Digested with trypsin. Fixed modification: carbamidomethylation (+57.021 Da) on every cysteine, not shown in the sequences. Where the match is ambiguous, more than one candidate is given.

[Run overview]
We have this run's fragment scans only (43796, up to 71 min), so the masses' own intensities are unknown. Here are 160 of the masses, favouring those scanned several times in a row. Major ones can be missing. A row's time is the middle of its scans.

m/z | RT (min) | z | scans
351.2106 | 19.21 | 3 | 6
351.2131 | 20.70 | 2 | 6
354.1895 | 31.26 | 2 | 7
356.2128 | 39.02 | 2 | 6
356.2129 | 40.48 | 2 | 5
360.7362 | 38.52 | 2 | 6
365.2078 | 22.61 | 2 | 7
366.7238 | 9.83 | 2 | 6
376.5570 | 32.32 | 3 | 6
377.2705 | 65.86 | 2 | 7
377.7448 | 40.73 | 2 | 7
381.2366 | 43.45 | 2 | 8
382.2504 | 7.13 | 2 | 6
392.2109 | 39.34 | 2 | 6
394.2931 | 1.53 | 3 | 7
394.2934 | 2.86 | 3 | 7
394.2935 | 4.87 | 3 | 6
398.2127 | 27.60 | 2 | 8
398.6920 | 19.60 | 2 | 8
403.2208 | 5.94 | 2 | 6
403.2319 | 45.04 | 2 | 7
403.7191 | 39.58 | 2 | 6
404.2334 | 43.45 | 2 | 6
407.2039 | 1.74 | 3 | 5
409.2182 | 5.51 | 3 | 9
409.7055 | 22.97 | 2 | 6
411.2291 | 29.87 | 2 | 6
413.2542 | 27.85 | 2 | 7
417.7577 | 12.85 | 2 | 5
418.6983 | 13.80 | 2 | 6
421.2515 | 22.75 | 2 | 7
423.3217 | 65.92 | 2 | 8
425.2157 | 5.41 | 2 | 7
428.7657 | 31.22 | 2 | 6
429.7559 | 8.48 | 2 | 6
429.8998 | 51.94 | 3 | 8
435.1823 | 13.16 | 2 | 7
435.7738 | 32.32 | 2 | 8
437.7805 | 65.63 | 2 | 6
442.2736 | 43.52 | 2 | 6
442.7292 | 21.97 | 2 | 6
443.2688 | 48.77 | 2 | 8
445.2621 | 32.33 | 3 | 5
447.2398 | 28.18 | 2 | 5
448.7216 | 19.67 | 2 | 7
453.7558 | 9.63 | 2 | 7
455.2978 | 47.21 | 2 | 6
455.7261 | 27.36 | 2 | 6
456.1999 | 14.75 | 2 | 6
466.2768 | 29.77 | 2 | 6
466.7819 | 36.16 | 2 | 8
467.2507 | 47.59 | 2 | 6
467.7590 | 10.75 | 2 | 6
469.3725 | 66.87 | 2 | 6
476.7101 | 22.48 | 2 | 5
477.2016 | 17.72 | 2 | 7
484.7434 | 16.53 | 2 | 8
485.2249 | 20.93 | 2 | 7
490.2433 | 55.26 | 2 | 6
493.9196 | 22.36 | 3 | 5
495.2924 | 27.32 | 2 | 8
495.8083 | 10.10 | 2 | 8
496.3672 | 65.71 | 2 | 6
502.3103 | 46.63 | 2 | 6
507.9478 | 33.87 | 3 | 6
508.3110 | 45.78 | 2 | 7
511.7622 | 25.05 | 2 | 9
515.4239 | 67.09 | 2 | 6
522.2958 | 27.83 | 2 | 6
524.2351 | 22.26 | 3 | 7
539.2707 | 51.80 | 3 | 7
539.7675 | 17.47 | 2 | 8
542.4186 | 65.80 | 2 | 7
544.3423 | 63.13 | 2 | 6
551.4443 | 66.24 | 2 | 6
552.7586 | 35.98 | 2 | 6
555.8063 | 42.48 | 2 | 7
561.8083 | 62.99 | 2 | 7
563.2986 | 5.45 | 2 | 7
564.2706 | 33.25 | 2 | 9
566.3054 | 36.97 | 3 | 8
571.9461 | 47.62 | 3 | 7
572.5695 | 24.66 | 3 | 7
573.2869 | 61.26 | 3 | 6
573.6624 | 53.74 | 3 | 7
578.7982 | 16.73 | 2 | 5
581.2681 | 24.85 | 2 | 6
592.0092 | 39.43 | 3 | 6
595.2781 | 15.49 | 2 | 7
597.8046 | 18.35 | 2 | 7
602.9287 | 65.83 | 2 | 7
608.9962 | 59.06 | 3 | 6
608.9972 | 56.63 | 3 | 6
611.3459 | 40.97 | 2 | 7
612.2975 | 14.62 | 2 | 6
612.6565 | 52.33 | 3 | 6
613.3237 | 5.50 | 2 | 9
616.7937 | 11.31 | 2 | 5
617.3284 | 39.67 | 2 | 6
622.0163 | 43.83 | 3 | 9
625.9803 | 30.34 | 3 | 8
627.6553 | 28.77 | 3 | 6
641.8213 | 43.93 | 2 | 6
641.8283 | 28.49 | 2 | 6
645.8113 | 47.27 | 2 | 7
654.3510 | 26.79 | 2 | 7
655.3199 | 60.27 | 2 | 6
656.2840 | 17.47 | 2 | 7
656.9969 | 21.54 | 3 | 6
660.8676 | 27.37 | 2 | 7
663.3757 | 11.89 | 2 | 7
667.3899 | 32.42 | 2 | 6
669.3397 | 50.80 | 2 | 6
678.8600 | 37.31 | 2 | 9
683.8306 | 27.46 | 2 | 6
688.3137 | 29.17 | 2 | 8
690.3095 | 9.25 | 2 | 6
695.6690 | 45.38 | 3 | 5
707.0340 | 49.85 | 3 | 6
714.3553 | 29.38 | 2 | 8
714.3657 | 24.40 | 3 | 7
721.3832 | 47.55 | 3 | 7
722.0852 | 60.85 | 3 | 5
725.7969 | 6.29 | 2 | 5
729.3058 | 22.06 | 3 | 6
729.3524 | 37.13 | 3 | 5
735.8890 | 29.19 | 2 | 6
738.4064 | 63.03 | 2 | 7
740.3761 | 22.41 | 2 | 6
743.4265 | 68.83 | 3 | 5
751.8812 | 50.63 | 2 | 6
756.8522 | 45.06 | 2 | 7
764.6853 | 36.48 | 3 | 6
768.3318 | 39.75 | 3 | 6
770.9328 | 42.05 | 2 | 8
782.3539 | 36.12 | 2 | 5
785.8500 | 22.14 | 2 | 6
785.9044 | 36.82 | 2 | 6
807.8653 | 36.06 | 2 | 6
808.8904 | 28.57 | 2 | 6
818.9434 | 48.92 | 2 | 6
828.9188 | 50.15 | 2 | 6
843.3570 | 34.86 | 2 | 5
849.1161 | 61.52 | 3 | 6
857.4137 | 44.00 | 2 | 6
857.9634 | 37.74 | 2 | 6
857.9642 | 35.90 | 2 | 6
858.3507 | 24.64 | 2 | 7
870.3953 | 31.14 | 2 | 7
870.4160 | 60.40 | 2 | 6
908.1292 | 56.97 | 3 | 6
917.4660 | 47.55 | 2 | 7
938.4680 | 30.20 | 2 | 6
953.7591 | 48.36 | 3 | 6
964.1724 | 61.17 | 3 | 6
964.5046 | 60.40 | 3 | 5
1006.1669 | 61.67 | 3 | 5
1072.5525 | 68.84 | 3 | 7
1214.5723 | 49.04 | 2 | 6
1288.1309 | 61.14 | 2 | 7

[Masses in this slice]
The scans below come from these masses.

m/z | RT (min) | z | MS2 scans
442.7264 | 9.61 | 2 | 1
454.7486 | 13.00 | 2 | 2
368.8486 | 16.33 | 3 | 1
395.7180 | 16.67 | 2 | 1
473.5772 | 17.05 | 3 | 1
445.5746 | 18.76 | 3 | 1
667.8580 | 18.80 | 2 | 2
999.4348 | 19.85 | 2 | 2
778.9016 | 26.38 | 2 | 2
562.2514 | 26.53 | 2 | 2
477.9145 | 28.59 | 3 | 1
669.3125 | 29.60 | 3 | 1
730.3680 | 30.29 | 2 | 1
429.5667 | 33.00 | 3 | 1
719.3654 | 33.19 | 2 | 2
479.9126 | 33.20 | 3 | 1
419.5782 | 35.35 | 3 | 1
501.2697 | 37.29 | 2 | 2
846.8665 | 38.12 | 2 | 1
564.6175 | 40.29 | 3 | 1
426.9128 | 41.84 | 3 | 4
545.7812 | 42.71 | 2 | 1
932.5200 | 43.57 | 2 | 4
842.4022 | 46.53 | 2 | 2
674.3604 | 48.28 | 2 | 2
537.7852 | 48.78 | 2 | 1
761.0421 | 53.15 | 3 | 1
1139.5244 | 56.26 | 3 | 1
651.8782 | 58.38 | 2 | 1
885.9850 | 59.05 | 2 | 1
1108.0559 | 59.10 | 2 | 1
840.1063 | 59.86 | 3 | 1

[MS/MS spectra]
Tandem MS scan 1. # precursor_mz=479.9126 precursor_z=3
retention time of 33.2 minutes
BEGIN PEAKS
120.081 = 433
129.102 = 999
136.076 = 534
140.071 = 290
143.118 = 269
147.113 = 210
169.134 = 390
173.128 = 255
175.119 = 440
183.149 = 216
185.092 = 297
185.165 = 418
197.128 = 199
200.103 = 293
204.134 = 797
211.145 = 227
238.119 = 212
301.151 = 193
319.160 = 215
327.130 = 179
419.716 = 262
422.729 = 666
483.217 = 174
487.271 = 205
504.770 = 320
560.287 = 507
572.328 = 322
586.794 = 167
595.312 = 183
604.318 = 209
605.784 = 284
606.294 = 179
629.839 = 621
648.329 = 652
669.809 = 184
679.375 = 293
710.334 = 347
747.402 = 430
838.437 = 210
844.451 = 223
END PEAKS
Leading candidate: ETAQAVKDYLDGK [99%]
Identified fragments: 129.102 is y1-18, 204.134 is y2, 136.076 is Imm-Y, 560.287 is b10^2, 710.334 is y6, 504.770 is y9^2, 419.716 is y7^2, 319.160 is y3, 838.437 is y7, 147.113 is y1, 604.318 is y11^2, 301.151 is y3-18, 595.312 is y5, 483.217 is b5-18

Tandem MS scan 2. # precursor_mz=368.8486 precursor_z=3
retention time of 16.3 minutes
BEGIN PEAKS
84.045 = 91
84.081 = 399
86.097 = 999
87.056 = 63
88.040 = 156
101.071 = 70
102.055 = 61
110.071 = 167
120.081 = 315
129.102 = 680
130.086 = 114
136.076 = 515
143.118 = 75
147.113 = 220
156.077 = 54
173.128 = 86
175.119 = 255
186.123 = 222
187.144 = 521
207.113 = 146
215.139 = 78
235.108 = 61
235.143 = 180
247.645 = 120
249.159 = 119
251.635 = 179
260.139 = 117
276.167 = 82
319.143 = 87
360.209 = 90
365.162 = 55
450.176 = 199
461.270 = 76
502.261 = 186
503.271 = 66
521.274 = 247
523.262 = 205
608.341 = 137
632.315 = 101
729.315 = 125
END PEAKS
Leading candidate: unidentified

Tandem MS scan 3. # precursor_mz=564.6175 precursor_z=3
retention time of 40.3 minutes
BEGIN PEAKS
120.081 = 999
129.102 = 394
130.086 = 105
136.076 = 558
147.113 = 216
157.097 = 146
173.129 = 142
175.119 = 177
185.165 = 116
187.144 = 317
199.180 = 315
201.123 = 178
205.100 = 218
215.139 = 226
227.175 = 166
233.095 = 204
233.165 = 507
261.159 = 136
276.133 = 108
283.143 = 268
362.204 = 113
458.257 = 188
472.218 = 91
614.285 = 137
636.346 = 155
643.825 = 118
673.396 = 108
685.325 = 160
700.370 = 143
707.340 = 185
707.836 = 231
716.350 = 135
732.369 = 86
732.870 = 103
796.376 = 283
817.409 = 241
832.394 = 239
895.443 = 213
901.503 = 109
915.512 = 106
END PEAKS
Leading candidate: LFQETLQFAHDSGAK [90%]
Identified fragments: 120.081 is Imm-F, 233.165 is a2, 129.102 is y1-18, 832.394 is y8, 707.836 is y13-17^2, 147.113 is y1, 707.340 is y13-18^2, 201.123 is y2-17, 685.325 is y7, 614.285 is y6, 261.159 is b2, 716.350 is y13^2, 362.204 is y4, 130.086 is y1-17, 472.218 is y9-17^2

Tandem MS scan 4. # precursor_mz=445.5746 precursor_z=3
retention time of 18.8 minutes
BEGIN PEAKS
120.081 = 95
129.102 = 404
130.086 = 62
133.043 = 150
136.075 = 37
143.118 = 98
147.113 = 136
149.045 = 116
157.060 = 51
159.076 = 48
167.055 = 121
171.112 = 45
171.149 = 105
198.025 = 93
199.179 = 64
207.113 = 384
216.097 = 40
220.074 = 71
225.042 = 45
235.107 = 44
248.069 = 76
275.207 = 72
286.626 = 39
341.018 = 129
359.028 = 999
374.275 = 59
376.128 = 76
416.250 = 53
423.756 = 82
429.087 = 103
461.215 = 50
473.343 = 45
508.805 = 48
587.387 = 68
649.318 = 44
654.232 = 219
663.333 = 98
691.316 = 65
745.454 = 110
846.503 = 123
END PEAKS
Leading candidate: CSAGITGTNVVKK [99%]
Identified fragments: 129.102 is y1-18, 133.043 is a1, 147.113 is y1, 846.503 is y8, 745.454 is y7, 423.756 is y8^2, 376.128 is b4, 248.069 is b2, 275.207 is y2, 220.074 is a2, 587.387 is y5, 130.086 is y1-17, 374.275 is y3, 508.805 is y10^2, 473.343 is y4, 216.097 is internal SAG

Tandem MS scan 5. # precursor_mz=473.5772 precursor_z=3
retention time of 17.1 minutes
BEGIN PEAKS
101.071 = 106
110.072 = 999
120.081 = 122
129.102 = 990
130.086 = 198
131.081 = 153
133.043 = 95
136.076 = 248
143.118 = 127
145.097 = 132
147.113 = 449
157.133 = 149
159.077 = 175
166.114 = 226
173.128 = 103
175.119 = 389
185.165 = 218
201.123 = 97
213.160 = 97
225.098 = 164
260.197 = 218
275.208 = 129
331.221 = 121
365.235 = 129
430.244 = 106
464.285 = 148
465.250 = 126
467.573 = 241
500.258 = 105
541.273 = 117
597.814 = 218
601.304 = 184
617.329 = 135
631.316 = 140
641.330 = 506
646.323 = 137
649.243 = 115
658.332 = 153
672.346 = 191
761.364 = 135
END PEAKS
Leading candidate: HSLVTSAYNDRR [65%]
Identified fragments: 110.072 is Imm-H, 641.330 is y11^2, 175.119 is y1, 136.076 is Imm-Y, 467.573 is precursor-18^3, 166.114 is y2^2, 597.814 is y10^2, 225.098 is b2, 331.221 is y2, 541.273 is y9^2

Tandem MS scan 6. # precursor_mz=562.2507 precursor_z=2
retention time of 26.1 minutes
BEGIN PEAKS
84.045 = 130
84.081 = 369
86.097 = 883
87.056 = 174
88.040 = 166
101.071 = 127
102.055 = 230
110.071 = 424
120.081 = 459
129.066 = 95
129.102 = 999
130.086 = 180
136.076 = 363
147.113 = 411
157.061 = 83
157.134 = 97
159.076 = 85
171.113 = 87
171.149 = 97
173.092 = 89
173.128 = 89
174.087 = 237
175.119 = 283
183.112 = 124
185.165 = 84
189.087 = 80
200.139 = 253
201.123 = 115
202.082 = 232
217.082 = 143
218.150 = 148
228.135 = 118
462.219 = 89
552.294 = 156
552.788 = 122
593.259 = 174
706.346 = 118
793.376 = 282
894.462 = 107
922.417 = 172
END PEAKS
Leading candidate: NSESLMDEAK [99%]
Identified fragments: 129.102 is y1-18, 86.097 is Imm-L/I, 147.113 is y1, 84.081 is Imm-K-17, 793.376 is y7, 200.139 is y2-18, 174.087 is a2, 202.082 is b2, 102.055 is Imm-E, 130.086 is y1-17, 593.259 is y5, 87.056 is a1, 922.417 is y8, 88.040 is Imm-D, 218.150 is y2, 84.045 is Imm-E-18, 706.346 is y6, 201.123 is y2-17, 462.219 is y4

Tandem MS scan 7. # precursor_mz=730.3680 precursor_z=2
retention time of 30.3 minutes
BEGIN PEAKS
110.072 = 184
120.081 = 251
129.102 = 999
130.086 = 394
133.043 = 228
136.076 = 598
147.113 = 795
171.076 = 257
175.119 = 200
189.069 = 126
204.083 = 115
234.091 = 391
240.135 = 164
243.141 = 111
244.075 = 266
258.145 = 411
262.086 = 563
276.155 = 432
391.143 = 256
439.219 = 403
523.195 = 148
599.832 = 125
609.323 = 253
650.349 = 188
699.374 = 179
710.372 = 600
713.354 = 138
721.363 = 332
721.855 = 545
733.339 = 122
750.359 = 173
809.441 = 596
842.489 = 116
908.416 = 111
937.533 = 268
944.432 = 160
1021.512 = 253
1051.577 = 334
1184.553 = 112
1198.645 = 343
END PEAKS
Leading candidate: CTFNKVTGLYEK [99%]
Identified fragments: 129.102 is y1-18, 147.113 is y1, 710.372 is y6, 136.076 is Imm-Y, 809.441 is y7, 262.086 is b2, 721.855 is precursor-17^2, 276.155 is y2, 258.145 is y2-18, 439.219 is y3, 130.086 is y1-17, 234.091 is a2, 1198.645 is y10, 1051.577 is y9, 721.363 is precursor-18^2, 937.533 is y8, 244.075 is b2-18, 391.143 is b3-18, 609.323 is y5, 1021.512 is b9, 120.081 is Imm-F, 133.043 is a1, 650.349 is y11^2, 750.359 is b6, 523.195 is b4, 599.832 is y10^2, 733.339 is b6-17

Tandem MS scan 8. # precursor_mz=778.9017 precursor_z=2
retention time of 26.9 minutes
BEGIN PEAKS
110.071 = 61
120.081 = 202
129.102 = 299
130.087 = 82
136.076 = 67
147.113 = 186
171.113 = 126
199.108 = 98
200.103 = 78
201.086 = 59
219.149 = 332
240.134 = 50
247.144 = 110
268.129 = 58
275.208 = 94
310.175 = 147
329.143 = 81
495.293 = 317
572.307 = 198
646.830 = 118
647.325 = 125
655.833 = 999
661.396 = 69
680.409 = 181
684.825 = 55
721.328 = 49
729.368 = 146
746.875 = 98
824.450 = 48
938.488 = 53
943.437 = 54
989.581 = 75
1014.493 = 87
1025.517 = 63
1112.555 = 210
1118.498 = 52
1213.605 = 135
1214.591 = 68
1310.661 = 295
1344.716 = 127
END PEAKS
Leading candidate: VFPTSSNYASVEKK [99%]
Identified fragments: 655.833 is y12^2, 219.149 is a2, 129.102 is y1-18, 1310.661 is y12, 1112.555 is y10, 120.081 is Imm-F, 147.113 is y1, 729.368 is y13^2, 1213.605 is y11, 171.113 is internal PT-28, 647.325 is y12-17^2, 646.830 is y12-18^2, 247.144 is b2, 199.108 is internal PT, 275.208 is y2, 130.087 is y1-17, 136.076 is Imm-Y, 1025.517 is y9, 938.488 is y8, 824.450 is y7

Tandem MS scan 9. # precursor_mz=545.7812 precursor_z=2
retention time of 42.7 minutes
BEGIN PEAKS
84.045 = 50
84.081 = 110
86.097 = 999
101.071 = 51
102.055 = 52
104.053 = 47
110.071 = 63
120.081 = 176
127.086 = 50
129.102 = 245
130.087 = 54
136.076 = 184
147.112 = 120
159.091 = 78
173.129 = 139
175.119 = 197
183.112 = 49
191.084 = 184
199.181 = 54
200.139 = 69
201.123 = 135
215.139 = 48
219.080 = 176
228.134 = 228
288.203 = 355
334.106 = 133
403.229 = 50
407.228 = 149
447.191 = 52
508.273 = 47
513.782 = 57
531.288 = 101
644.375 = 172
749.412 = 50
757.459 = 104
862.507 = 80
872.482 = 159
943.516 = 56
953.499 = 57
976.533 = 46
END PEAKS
Leading candidate: M(+15.99)ADILQDIR [99%]
Identified fragments: 86.097 is Imm-L/I, 288.203 is y2, 175.119 is y1, 191.084 is a2, 219.080 is b2, 644.375 is y5, 872.482 is y7, 334.106 is b3, 757.459 is y6, 531.288 is y4, 513.782 is precursor-64^2, 943.516 is y8, 447.191 is b4, 101.071 is Imm-Q, 84.045 is Imm-Q-17, 403.229 is y3, 104.053 is Imm-M

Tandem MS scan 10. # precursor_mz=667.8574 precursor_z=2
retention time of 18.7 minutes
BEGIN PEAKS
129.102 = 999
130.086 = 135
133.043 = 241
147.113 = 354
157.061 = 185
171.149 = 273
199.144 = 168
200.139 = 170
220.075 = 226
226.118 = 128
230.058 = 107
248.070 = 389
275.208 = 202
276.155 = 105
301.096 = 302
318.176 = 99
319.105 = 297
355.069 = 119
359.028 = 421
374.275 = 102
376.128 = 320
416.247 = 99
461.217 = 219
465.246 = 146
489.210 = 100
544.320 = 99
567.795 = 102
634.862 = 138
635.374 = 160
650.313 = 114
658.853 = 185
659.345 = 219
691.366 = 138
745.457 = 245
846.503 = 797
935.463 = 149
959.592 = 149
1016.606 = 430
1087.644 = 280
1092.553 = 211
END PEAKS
Same neutral mass as scan 4, in a different charge state and at about the same time. Shared peaks include scan 4's b2, b4, y1, y2, y3, y7 and y8.
Leading candidate: CSAGITGTNVVKK [99%]
Identified fragments: 129.102 is y1-18, 846.503 is y8, 1016.606 is y10, 248.070 is b2, 147.113 is y1, 376.128 is b4, 301.096 is b3-18, 319.105 is b3, 1087.644 is y11, 171.149 is internal VV-28, 745.457 is y7, 133.043 is a1, 220.075 is a2, 461.217 is a5, 659.345 is precursor-17^2, 275.208 is y2, 658.853 is precursor-18^2, 199.144 is internal VV, 959.592 is y9, 130.086 is y1-17, 230.058 is b2-18, 374.275 is y3, 489.210 is b5, 544.320 is y11^2

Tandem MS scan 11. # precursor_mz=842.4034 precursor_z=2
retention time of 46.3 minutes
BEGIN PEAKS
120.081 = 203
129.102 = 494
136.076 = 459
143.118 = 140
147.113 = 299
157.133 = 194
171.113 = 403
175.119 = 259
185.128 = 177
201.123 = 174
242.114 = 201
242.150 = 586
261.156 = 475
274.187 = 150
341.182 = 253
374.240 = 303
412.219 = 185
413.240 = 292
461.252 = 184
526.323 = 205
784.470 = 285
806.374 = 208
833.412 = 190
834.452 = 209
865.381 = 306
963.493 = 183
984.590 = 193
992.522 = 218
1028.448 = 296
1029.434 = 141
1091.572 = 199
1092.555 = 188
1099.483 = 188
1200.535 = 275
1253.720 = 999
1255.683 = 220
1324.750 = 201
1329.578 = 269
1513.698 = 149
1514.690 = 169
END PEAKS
Leading candidate: VAAIETAYGSEMWQK [99%]
Identified fragments: 242.150 is b3, 129.102 is y1-18, 136.076 is Imm-Y, 171.113 is b2, 865.381 is y7, 147.113 is y1, 1028.448 is y8, 1200.535 is y10, 1329.578 is y11, 1099.483 is y9, 461.252 is y3, 1514.690 is y13 M+1, 1513.698 is y13, 143.118 is a2

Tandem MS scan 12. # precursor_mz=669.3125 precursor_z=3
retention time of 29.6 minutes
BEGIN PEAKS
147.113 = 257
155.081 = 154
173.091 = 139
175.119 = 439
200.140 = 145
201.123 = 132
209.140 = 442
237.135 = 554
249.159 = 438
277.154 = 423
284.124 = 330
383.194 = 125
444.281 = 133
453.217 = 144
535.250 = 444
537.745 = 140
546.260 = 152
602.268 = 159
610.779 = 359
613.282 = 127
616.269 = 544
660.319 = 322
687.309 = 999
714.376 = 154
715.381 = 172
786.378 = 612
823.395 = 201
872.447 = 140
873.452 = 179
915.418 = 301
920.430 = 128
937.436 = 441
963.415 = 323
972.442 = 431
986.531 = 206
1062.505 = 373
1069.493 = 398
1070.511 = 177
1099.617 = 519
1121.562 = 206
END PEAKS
Leading candidate: AEDHKELNPGEVAYYDR [99%]
Identified fragments: 687.309 is y5, 786.378 is y6, 616.269 is y4, 535.250 is y9^2, 937.436 is b8, 175.119 is y1, 972.442 is y8, 1069.493 is y9, 610.779 is b11^2, 284.124 is internal PGE, 660.319 is b12^2, 915.418 is y7, 823.395 is b7, 602.268 is b11-17^2, 155.081 is internal PG, 546.260 is b10^2, 537.745 is b10-17^2, 173.091 is a2, 383.194 is internal PGEV

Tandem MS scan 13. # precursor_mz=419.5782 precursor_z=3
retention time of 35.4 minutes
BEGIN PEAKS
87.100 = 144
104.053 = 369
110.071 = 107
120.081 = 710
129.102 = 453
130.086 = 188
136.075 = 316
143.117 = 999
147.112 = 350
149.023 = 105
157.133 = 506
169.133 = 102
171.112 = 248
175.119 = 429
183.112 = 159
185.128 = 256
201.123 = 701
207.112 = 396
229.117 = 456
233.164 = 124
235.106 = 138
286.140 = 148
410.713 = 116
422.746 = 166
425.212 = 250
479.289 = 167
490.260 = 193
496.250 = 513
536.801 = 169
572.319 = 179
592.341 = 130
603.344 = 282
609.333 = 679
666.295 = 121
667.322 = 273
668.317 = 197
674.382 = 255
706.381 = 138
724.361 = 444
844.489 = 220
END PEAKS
Leading candidate: LADLGLGLKNDK [99%]
Identified fragments: 157.133 is a2, 129.102 is y1-18, 147.112 is y1, 185.128 is b2, 674.382 is y6, 844.489 is y8, 130.086 is y1-17, 572.319 is y11^2, 536.801 is y10^2, 479.289 is y9^2, 422.746 is y8^2, 286.140 is internal DLG

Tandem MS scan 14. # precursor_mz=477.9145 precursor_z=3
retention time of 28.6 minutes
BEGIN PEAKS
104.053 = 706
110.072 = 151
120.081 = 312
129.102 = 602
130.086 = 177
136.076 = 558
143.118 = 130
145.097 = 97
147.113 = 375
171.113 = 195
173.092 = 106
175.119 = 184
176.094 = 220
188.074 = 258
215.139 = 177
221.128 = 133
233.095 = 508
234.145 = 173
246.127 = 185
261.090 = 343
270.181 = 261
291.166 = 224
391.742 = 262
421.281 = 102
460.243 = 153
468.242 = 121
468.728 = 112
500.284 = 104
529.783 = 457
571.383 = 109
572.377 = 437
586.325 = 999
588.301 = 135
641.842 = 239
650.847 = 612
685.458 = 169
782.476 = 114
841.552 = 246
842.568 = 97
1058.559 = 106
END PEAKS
Leading candidate: MELSNLRPAEGSK [99%]
Identified fragments: 586.325 is y11^2, 104.053 is Imm-M, 650.847 is y12^2, 129.102 is y1-18, 233.095 is a2, 529.783 is y10^2, 147.113 is y1, 261.090 is b2, 641.842 is y12-18^2, 291.166 is y3, 246.127 is y5^2, 130.086 is y1-17, 234.145 is y2, 588.301 is y6, 1058.559 is y10

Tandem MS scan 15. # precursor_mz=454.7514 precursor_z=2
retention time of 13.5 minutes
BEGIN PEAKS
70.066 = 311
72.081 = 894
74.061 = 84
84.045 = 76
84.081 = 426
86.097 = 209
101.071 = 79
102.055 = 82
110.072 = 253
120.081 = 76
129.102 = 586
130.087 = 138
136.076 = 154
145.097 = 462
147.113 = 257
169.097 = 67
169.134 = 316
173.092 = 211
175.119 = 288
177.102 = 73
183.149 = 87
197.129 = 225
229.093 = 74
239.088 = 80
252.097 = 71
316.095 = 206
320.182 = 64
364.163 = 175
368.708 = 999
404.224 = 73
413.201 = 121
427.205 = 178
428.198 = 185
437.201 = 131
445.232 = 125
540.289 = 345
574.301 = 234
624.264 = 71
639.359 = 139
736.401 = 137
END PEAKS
Leading candidate: TAPVLHDR [99%]
Identified fragments: 368.708 is y6^2, 72.081 is Imm-V, 145.097 is a2, 540.289 is y4, 169.134 is internal PV-28, 70.066 is Imm-P, 175.119 is y1, 110.072 is Imm-H, 197.129 is internal PV, 173.092 is b2, 86.097 is Imm-L/I, 427.205 is y3, 639.359 is y5, 74.061 is a1, 404.224 is y7^2, 169.097 is internal AP, 320.182 is y5^2

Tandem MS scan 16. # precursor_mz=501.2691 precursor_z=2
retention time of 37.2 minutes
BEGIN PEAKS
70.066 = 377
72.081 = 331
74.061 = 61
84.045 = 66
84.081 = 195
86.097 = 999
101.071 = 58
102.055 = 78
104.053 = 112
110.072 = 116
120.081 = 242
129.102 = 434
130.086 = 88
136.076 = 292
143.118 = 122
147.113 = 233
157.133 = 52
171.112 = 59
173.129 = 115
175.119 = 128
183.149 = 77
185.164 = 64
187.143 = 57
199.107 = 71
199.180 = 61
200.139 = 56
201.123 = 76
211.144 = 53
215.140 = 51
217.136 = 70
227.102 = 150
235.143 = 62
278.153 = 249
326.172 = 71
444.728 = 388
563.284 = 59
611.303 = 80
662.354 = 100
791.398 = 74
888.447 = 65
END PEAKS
Leading candidate: LPEVVDAMK [99%]
Identified fragments: 86.097 is Imm-L/I, 129.102 is y1-18, 444.728 is y8^2, 70.066 is Imm-P, 72.081 is Imm-V, 278.153 is y2, 147.113 is y1, 84.081 is Imm-K-17, 227.102 is internal PE, 104.053 is Imm-M, 662.354 is y6, 130.086 is y1-17, 611.303 is internal PEVVDA, 102.055 is Imm-E, 183.149 is a2, 791.398 is y7, 199.107 is internal PE-28, 326.172 is internal PEV, 84.045 is Imm-E-18, 888.447 is y8, 563.284 is y5, 211.144 is b2

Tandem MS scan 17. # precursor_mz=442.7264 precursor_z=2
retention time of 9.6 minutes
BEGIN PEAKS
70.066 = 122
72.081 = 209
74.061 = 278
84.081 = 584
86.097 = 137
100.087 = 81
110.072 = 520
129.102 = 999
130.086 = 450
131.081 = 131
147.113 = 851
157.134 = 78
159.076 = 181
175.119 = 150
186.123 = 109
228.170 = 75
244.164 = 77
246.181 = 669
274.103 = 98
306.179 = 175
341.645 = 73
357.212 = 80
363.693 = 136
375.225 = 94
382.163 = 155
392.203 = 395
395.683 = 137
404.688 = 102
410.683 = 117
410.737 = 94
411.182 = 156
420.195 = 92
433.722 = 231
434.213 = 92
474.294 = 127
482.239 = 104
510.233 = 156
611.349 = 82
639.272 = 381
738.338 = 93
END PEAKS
Leading candidate: TGDHVEVK [99%]
Identified fragments: 129.102 is y1-18, 147.113 is y1, 246.181 is y2, 84.081 is Imm-K-17, 110.072 is Imm-H, 130.086 is y1-17, 392.203 is y7^2, 639.272 is b6, 74.061 is a1, 433.722 is precursor-18^2, 72.081 is Imm-V, 159.076 is b2, 306.179 is y5^2, 510.233 is b5, 363.693 is y6^2, 131.081 is a2, 474.294 is y4, 482.239 is a5, 274.103 is b3, 375.225 is y3, 738.338 is b7, 434.213 is precursor-17^2, 611.349 is y5, 357.212 is y3-18, 228.170 is y2-18

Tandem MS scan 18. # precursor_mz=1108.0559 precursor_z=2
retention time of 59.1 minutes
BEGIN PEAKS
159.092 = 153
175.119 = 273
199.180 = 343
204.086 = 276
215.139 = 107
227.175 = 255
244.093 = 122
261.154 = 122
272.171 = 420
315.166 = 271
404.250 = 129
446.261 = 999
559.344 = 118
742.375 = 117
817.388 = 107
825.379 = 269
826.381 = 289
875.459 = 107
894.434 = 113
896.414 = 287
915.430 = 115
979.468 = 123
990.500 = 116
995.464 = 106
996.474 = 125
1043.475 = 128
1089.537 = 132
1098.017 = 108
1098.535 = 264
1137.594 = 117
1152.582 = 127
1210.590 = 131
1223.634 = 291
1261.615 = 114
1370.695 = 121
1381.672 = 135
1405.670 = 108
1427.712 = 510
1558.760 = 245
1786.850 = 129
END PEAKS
Leading candidate: IISGGPMMGFAMFSLDIPTTK picked at isotope +1 [90%]
Identified fragments: 446.261 is y4, 1427.712 is y13, 199.180 is a2, 1223.634 is y11, 826.381 is b9-18, 315.166 is internal ISGG, 1098.535 is precursor-18^2, 227.175 is b2, 1558.760 is y14, 1786.850 is y16, 1152.582 is y10, 1370.695 is y12, 559.344 is y5

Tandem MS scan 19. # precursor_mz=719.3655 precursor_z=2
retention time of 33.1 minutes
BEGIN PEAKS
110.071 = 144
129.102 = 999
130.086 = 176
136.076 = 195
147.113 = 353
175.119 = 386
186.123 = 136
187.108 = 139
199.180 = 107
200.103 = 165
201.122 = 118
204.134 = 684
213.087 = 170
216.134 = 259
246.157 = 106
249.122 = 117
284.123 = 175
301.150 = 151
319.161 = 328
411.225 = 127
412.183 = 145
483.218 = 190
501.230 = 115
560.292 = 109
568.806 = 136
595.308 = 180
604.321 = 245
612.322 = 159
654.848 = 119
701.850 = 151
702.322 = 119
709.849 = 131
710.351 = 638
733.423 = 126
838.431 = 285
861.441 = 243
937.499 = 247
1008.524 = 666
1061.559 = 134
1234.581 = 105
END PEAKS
Same neutral mass as scan 1, at another charge and at about the same time. Shared peaks include scan 1's b10^2, y1, y2, y3, y5, y7 and y11^2.
Leading candidate: ETAQAVKDYLDGK [99%]
Identified fragments: 129.102 is y1-18, 204.134 is y2, 147.113 is y1, 319.161 is y3, 838.431 is y7, 937.499 is y8, 604.321 is y11^2, 136.076 is Imm-Y, 483.218 is b5-18, 595.308 is y5, 130.086 is y1-17, 284.123 is b3-18, 213.087 is b2-18, 200.103 is internal AQ, 301.150 is y3-18, 412.183 is b4-18, 187.108 is y2-17, 186.123 is y2-18, 568.806 is y10^2, 654.848 is y12^2, 501.230 is b5, 560.292 is b10^2

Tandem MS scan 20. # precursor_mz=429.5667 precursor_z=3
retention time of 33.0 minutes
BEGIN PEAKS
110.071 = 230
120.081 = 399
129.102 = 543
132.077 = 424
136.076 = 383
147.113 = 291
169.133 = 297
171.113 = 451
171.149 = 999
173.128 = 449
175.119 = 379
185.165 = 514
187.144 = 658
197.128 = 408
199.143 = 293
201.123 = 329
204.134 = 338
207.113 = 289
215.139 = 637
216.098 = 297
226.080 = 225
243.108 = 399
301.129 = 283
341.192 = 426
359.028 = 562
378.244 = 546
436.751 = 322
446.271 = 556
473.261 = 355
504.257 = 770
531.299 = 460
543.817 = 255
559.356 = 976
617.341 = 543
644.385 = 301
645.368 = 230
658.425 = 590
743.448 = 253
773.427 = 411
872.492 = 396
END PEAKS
Leading candidate: NQVTNLLYHGK [99%]
Identified fragments: 504.257 is y4, 129.102 is y1-18, 617.341 is y5, 341.192 is y3, 243.108 is b2, 136.076 is Imm-Y, 473.261 is y8^2, 204.134 is y2, 147.113 is y1, 110.071 is Imm-H, 226.080 is b2-17

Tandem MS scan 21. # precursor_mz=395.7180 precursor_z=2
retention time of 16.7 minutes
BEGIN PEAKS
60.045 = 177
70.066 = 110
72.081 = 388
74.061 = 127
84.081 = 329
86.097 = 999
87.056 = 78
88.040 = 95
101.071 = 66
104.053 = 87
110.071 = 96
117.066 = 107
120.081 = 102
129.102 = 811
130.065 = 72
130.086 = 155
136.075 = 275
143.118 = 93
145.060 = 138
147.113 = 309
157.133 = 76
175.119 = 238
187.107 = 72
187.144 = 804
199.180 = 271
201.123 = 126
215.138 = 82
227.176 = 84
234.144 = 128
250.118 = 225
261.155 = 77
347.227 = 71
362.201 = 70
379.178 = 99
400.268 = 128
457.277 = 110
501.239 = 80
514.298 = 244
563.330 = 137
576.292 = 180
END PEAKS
Leading candidate: SGGEIISK [70%] or TIDVTNK [10%]
Identified fragments under the best match: 86.097 is Imm-L/I, 129.102 is y1-18, 84.081 is Imm-K-17, 147.113 is y1, 60.045 is a1, 130.086 is y1-17, 145.060 is b2, 234.144 is y2, 117.066 is a2, 347.227 is y3

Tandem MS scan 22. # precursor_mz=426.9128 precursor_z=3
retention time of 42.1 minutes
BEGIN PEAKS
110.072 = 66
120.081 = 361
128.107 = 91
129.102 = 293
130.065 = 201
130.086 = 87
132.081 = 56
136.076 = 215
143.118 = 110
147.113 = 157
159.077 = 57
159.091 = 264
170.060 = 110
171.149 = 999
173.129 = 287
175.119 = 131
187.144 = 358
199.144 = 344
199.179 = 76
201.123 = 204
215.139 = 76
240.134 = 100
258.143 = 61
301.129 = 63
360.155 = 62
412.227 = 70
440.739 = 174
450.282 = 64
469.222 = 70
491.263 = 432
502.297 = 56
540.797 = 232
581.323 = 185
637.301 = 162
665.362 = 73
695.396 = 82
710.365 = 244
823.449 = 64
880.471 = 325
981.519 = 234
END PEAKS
Leading candidate: VVVTGIEMFRK [99%]
Identified fragments: 171.149 is a2, 491.263 is y8^2, 120.081 is Imm-F, 199.144 is b2, 880.471 is y7, 129.102 is y1-18, 173.129 is internal VT-28, 710.365 is y5, 981.519 is y8, 540.797 is y9^2, 201.123 is internal VT, 581.323 is y4, 440.739 is y7^2, 147.113 is y1, 240.134 is internal VTG-18, 130.086 is y1-17, 412.227 is y6^2, 450.282 is y3, 823.449 is y6, 258.143 is internal VTG, 159.077 is internal TG

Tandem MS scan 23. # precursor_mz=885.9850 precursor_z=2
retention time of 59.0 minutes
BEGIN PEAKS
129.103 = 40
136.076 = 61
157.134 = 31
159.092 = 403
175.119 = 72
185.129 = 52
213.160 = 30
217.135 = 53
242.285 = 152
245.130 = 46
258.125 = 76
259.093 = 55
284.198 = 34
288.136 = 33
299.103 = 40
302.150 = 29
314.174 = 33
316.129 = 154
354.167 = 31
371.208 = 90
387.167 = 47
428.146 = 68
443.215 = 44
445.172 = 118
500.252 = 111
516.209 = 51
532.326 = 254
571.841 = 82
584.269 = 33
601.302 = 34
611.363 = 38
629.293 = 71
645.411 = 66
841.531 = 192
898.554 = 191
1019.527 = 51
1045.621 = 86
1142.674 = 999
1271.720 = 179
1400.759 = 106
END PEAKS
Leading candidate: LAWEEPFGPVLPFIR [99%]
Identified fragments: 1142.674 is y10, 159.092 is Imm-W, 532.326 is y4, 841.531 is y7, 898.554 is y8, 1271.720 is y11, 316.129 is internal WE, 445.172 is internal WEE, 500.252 is b4, 1400.759 is y12, 371.208 is b3, 1045.621 is y9, 571.841 is y10^2, 258.125 is internal AW, 175.119 is y1, 629.293 is b5, 645.411 is y5, 259.093 is internal EE, 217.135 is internal PF-28, 185.129 is b2, 516.209 is internal AWEE, 387.167 is internal AWE, 245.130 is internal PF, 601.302 is a5, 288.136 is internal WE-28, 157.134 is a2, 213.160 is internal VL, 302.150 is internal PFG

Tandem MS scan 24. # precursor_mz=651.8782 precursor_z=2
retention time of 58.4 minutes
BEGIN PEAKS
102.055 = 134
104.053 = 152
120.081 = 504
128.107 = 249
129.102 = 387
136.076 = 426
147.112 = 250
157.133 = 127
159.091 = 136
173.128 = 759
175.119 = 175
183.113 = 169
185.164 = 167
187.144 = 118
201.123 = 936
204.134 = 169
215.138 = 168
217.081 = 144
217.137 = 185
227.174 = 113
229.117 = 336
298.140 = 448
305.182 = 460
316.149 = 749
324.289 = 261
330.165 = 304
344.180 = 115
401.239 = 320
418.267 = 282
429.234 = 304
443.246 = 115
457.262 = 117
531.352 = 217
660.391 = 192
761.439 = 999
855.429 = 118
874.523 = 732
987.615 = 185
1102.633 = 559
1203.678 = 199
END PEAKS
Leading candidate: VTDIITELLTGK [50%] or VTDLITELLTGK [50%]
Identified fragments under the best match: 761.439 is y7, 201.123 is b2, 173.128 is a2, 316.149 is b3, 874.523 is y8, 1102.633 is y10, 305.182 is y3, 298.140 is b3-18, 129.102 is y1-18, 229.117 is internal DI, 401.239 is y4-17, 330.165 is internal TDI, 429.234 is b4, 418.267 is y4, 147.112 is y1, 531.352 is y5, 1203.678 is y11, 660.391 is y6, 987.615 is y9, 183.113 is b2-18, 204.134 is y2, 215.138 is internal IT, 217.081 is internal TD, 102.055 is Imm-E, 187.144 is internal IT-28, 457.262 is internal IITE, 443.246 is internal TDII, 344.180 is internal ITE, 227.174 is internal II

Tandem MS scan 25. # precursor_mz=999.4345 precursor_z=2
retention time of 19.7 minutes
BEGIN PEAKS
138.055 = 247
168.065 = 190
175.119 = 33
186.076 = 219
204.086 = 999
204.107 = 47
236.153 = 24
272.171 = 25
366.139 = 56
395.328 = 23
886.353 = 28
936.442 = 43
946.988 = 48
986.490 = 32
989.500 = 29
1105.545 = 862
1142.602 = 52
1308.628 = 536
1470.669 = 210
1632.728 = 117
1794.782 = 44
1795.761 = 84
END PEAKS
Leading candidate: unidentified

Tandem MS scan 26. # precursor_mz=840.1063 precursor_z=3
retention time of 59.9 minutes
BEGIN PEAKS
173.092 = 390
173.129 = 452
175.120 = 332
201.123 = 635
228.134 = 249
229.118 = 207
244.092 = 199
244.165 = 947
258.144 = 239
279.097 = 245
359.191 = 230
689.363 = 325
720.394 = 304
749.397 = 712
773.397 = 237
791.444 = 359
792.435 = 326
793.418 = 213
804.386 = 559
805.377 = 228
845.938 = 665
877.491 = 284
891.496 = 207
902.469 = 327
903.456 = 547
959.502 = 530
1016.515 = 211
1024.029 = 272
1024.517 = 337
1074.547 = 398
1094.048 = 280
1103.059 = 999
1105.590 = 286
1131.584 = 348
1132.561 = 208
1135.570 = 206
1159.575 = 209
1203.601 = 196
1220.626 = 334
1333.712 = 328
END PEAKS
Leading candidate: LSIGTENIEDILDDLKGGFEALR [99%]
Identified fragments: 1103.059 is y20^2, 749.397 is y7, 845.938 is y15^2, 201.123 is b2, 959.502 is y17^2, 173.129 is a2, 1074.547 is y19^2, 1220.626 is y11, 175.120 is y1, 1333.712 is y12, 902.469 is y16^2, 1105.590 is y10, 877.491 is y8, 1094.048 is y20-18^2, 1024.029 is y18^2, 228.134 is internal NI, 258.144 is internal SIG, 773.397 is y21^3, 359.191 is internal SIGT, 229.118 is internal DI, 244.092 is internal EN, 1203.601 is y11-17

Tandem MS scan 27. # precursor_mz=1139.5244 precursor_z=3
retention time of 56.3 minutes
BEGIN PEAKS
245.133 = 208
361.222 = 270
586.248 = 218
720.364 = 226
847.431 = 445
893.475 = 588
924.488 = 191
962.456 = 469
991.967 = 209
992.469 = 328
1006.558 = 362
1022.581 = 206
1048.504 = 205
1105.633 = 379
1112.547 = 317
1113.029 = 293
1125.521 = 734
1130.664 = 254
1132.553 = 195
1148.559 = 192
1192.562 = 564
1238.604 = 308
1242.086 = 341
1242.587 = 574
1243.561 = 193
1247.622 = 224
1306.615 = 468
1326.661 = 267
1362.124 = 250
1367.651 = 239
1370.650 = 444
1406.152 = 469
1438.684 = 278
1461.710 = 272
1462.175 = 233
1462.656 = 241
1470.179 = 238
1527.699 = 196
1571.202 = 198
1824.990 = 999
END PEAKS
Leading candidate: TATSDQAQEVCGAIRECVAEIYDQATADSVR picked at isotope +2 [99%]
Identified fragments: 1125.521 is y10, 1242.587 is y22^2 M+1, 1192.562 is y21^2, 962.456 is y9, 1406.152 is y25^2, 1306.615 is y23^2, 847.431 is y8, 1370.650 is y24^2, 1242.086 is y22^2, 992.469 is y17^2 M+1, 1112.547 is y20^2, 1238.604 is y11, 1438.684 is y13, 361.222 is y3, 1362.124 is y24-17^2, 1367.651 is y12, 1470.179 is b27^2, 586.248 is b6-18, 991.967 is y17^2, 1048.504 is y18^2, 1571.202 is b29^2, 1527.699 is b28^2

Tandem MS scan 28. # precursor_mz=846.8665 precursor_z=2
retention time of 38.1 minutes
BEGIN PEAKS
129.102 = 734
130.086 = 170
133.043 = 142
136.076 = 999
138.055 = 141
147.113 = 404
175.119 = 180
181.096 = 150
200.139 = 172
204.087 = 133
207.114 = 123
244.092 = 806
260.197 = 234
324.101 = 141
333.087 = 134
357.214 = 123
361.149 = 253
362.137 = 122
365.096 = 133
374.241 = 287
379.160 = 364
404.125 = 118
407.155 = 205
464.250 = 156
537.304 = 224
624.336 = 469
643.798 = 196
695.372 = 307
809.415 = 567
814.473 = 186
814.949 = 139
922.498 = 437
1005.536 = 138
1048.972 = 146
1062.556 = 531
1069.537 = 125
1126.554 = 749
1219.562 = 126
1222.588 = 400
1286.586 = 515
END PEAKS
Leading candidate: GDAYCGM(+15.99)LNASYNLK [90%]
Identified fragments: 136.076 is Imm-Y, 244.092 is b3, 1126.554 is y10, 129.102 is y1-18, 809.415 is y7, 1062.556 is y10-64, 1286.586 is y11, 624.336 is y5, 922.498 is y8, 147.113 is y1, 1222.588 is y11-64, 379.160 is a4, 695.372 is y6, 374.241 is y3, 260.197 is y2, 537.304 is y4, 407.155 is b4, 643.798 is y11^2, 130.086 is y1-17, 133.043 is Imm-C(cam), 324.101 is internal YC, 1005.536 is y9-64, 365.096 is internal CGM(+15.99), 1069.537 is y9, 357.214 is y3-17

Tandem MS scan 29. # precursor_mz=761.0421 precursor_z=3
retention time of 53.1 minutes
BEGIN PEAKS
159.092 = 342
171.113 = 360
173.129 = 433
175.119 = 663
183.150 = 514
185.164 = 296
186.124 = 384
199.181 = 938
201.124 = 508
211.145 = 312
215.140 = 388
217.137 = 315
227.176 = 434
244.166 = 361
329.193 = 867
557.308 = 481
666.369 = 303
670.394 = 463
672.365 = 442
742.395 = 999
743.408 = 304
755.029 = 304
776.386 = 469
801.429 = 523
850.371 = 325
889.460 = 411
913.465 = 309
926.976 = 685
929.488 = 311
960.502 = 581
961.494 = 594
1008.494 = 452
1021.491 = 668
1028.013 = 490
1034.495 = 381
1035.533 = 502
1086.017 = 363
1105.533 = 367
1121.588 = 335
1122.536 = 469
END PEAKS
Leading candidate: AGFMTTIHAYTGTQMLLDGPR [90%]
Identified fragments: 329.193 is y3, 175.119 is y1, 801.429 is y7, 557.308 is y5, 670.394 is y6, 1105.533 is y20^2, 929.488 is y8, 755.029 is precursor-18^3

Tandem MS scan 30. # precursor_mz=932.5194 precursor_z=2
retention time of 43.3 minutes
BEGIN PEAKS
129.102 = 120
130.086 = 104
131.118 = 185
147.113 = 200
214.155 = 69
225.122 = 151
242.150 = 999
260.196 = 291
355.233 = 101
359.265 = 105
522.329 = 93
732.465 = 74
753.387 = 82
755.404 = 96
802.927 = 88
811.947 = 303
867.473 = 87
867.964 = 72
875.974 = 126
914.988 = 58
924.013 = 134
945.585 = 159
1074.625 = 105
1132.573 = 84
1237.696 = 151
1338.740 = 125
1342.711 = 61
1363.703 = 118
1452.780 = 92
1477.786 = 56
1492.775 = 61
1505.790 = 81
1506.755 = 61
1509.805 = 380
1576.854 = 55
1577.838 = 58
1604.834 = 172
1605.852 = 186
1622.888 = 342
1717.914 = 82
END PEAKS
Leading candidate: IQIGNTYEGRPIYVLK [99%]
Identified fragments: 242.150 is b2, 1509.805 is y13, 1622.888 is y14, 811.947 is y14^2, 260.196 is y2, 147.113 is y1, 1605.852 is y14-17, 1604.834 is b14, 945.585 is y8, 225.122 is b2-17, 1237.696 is y10, 924.013 is precursor-17^2, 875.974 is y15^2, 1338.740 is y11, 129.102 is y1-18, 1074.625 is y9, 359.265 is y3, 130.086 is y1-17, 355.233 is b3, 755.404 is y13^2, 522.329 is y4, 1452.780 is y12, 802.927 is b14^2, 1132.573 is b10, 1717.914 is b15, 753.387 is b13^2, 732.465 is y6, 214.155 is a2, 1492.775 is y13-17, 1342.711 is b12, 1576.854 is a14

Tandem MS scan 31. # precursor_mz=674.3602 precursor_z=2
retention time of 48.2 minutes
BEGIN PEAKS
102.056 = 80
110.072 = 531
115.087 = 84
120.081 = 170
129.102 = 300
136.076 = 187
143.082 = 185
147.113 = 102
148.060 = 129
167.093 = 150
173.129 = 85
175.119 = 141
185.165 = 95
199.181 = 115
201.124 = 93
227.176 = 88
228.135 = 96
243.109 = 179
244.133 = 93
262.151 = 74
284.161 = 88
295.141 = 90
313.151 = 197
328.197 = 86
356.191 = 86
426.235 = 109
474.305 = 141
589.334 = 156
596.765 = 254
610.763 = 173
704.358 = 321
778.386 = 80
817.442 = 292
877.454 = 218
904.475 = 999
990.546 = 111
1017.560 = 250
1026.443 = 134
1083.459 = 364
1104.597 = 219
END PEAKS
Leading candidate: AATSLSIDDVISR [99%]
Identified fragments: 904.475 is y8, 704.358 is y6, 817.442 is y7, 1017.560 is y9, 1104.597 is y10, 313.151 is b4-18, 143.082 is b2, 589.334 is y5, 175.119 is y1, 474.305 is y4, 426.235 is b5-18, 201.124 is internal SL, 244.133 is b3, 173.129 is internal SL-28, 115.087 is a2, 262.151 is y2

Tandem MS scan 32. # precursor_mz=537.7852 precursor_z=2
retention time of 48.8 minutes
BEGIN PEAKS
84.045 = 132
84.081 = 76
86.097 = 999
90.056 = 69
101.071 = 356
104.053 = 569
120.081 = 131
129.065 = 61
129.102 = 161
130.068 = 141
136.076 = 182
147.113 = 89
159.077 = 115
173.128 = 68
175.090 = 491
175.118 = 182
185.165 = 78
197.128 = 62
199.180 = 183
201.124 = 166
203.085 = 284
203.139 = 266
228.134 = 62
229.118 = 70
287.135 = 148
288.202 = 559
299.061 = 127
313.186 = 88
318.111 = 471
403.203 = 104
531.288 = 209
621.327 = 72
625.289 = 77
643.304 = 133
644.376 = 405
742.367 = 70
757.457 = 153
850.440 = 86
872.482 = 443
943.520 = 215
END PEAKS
Compared with scan 9, this peptide measures about 15.99 Da lighter. Shared peaks include scan 9's y1, y2, y4, y5, y6, y7 and y8. Moved by the same mass: scan 9's b2 to 203.085, b3 to 318.111.
Leading candidate: MADILQDIR [99%]
Identified fragments: 86.097 is Imm-L/I, 104.053 is Imm-M, 288.202 is y2, 175.090 is a2, 318.111 is b3, 872.482 is y7, 644.376 is y5, 101.071 is Imm-Q, 203.085 is b2, 943.520 is y8, 531.288 is y4, 175.118 is y1, 201.124 is internal DI-28, 757.457 is y6, 84.045 is Imm-Q-17, 229.118 is internal DI

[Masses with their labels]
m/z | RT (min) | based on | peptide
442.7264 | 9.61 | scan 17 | TGDHVEVK
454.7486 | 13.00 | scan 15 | TAPVLHDR
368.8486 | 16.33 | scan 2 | unlabelled
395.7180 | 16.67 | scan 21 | SGGEIISK (uncertain)
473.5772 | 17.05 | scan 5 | HSLVTSAYNDRR (uncertain)
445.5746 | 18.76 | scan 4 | CSAGITGTNVVKK
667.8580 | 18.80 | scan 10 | CSAGITGTNVVKK
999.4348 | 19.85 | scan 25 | unlabelled
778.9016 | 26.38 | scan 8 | VFPTSSNYASVEKK
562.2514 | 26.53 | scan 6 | NSESLMDEAK
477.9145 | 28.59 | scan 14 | MELSNLRPAEGSK
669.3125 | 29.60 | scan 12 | AEDHKELNPGEVAYYDR
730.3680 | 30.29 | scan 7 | CTFNKVTGLYEK
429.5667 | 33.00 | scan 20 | NQVTNLLYHGK
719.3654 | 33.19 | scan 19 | ETAQAVKDYLDGK
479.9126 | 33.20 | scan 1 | ETAQAVKDYLDGK
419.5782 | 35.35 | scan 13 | LADLGLGLKNDK
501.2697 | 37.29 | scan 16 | LPEVVDAMK
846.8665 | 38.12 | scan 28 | GDAYCGM(+15.99)LNASYNLK
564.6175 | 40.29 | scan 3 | LFQETLQFAHDSGAK
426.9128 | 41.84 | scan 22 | VVVTGIEMFRK
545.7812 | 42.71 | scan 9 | M(+15.99)ADILQDIR
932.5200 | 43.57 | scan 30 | IQIGNTYEGRPIYVLK
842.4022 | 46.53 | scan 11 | VAAIETAYGSEMWQK
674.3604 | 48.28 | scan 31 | AATSLSIDDVISR
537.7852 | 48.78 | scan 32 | MADILQDIR
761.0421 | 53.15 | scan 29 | AGFMTTIHAYTGTQMLLDGPR
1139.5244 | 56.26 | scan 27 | TATSDQAQEVCGAIRECVAEIYDQATADSVR picked at isotope +2
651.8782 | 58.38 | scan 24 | VTDIITELLTGK (I or L uncertain)
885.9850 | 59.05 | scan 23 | LAWEEPFGPVLPFIR
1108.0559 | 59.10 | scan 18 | IISGGPMMGFAMFSLDIPTTK picked at isotope +1
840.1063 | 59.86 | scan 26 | LSIGTENIEDILDDLKGGFEALR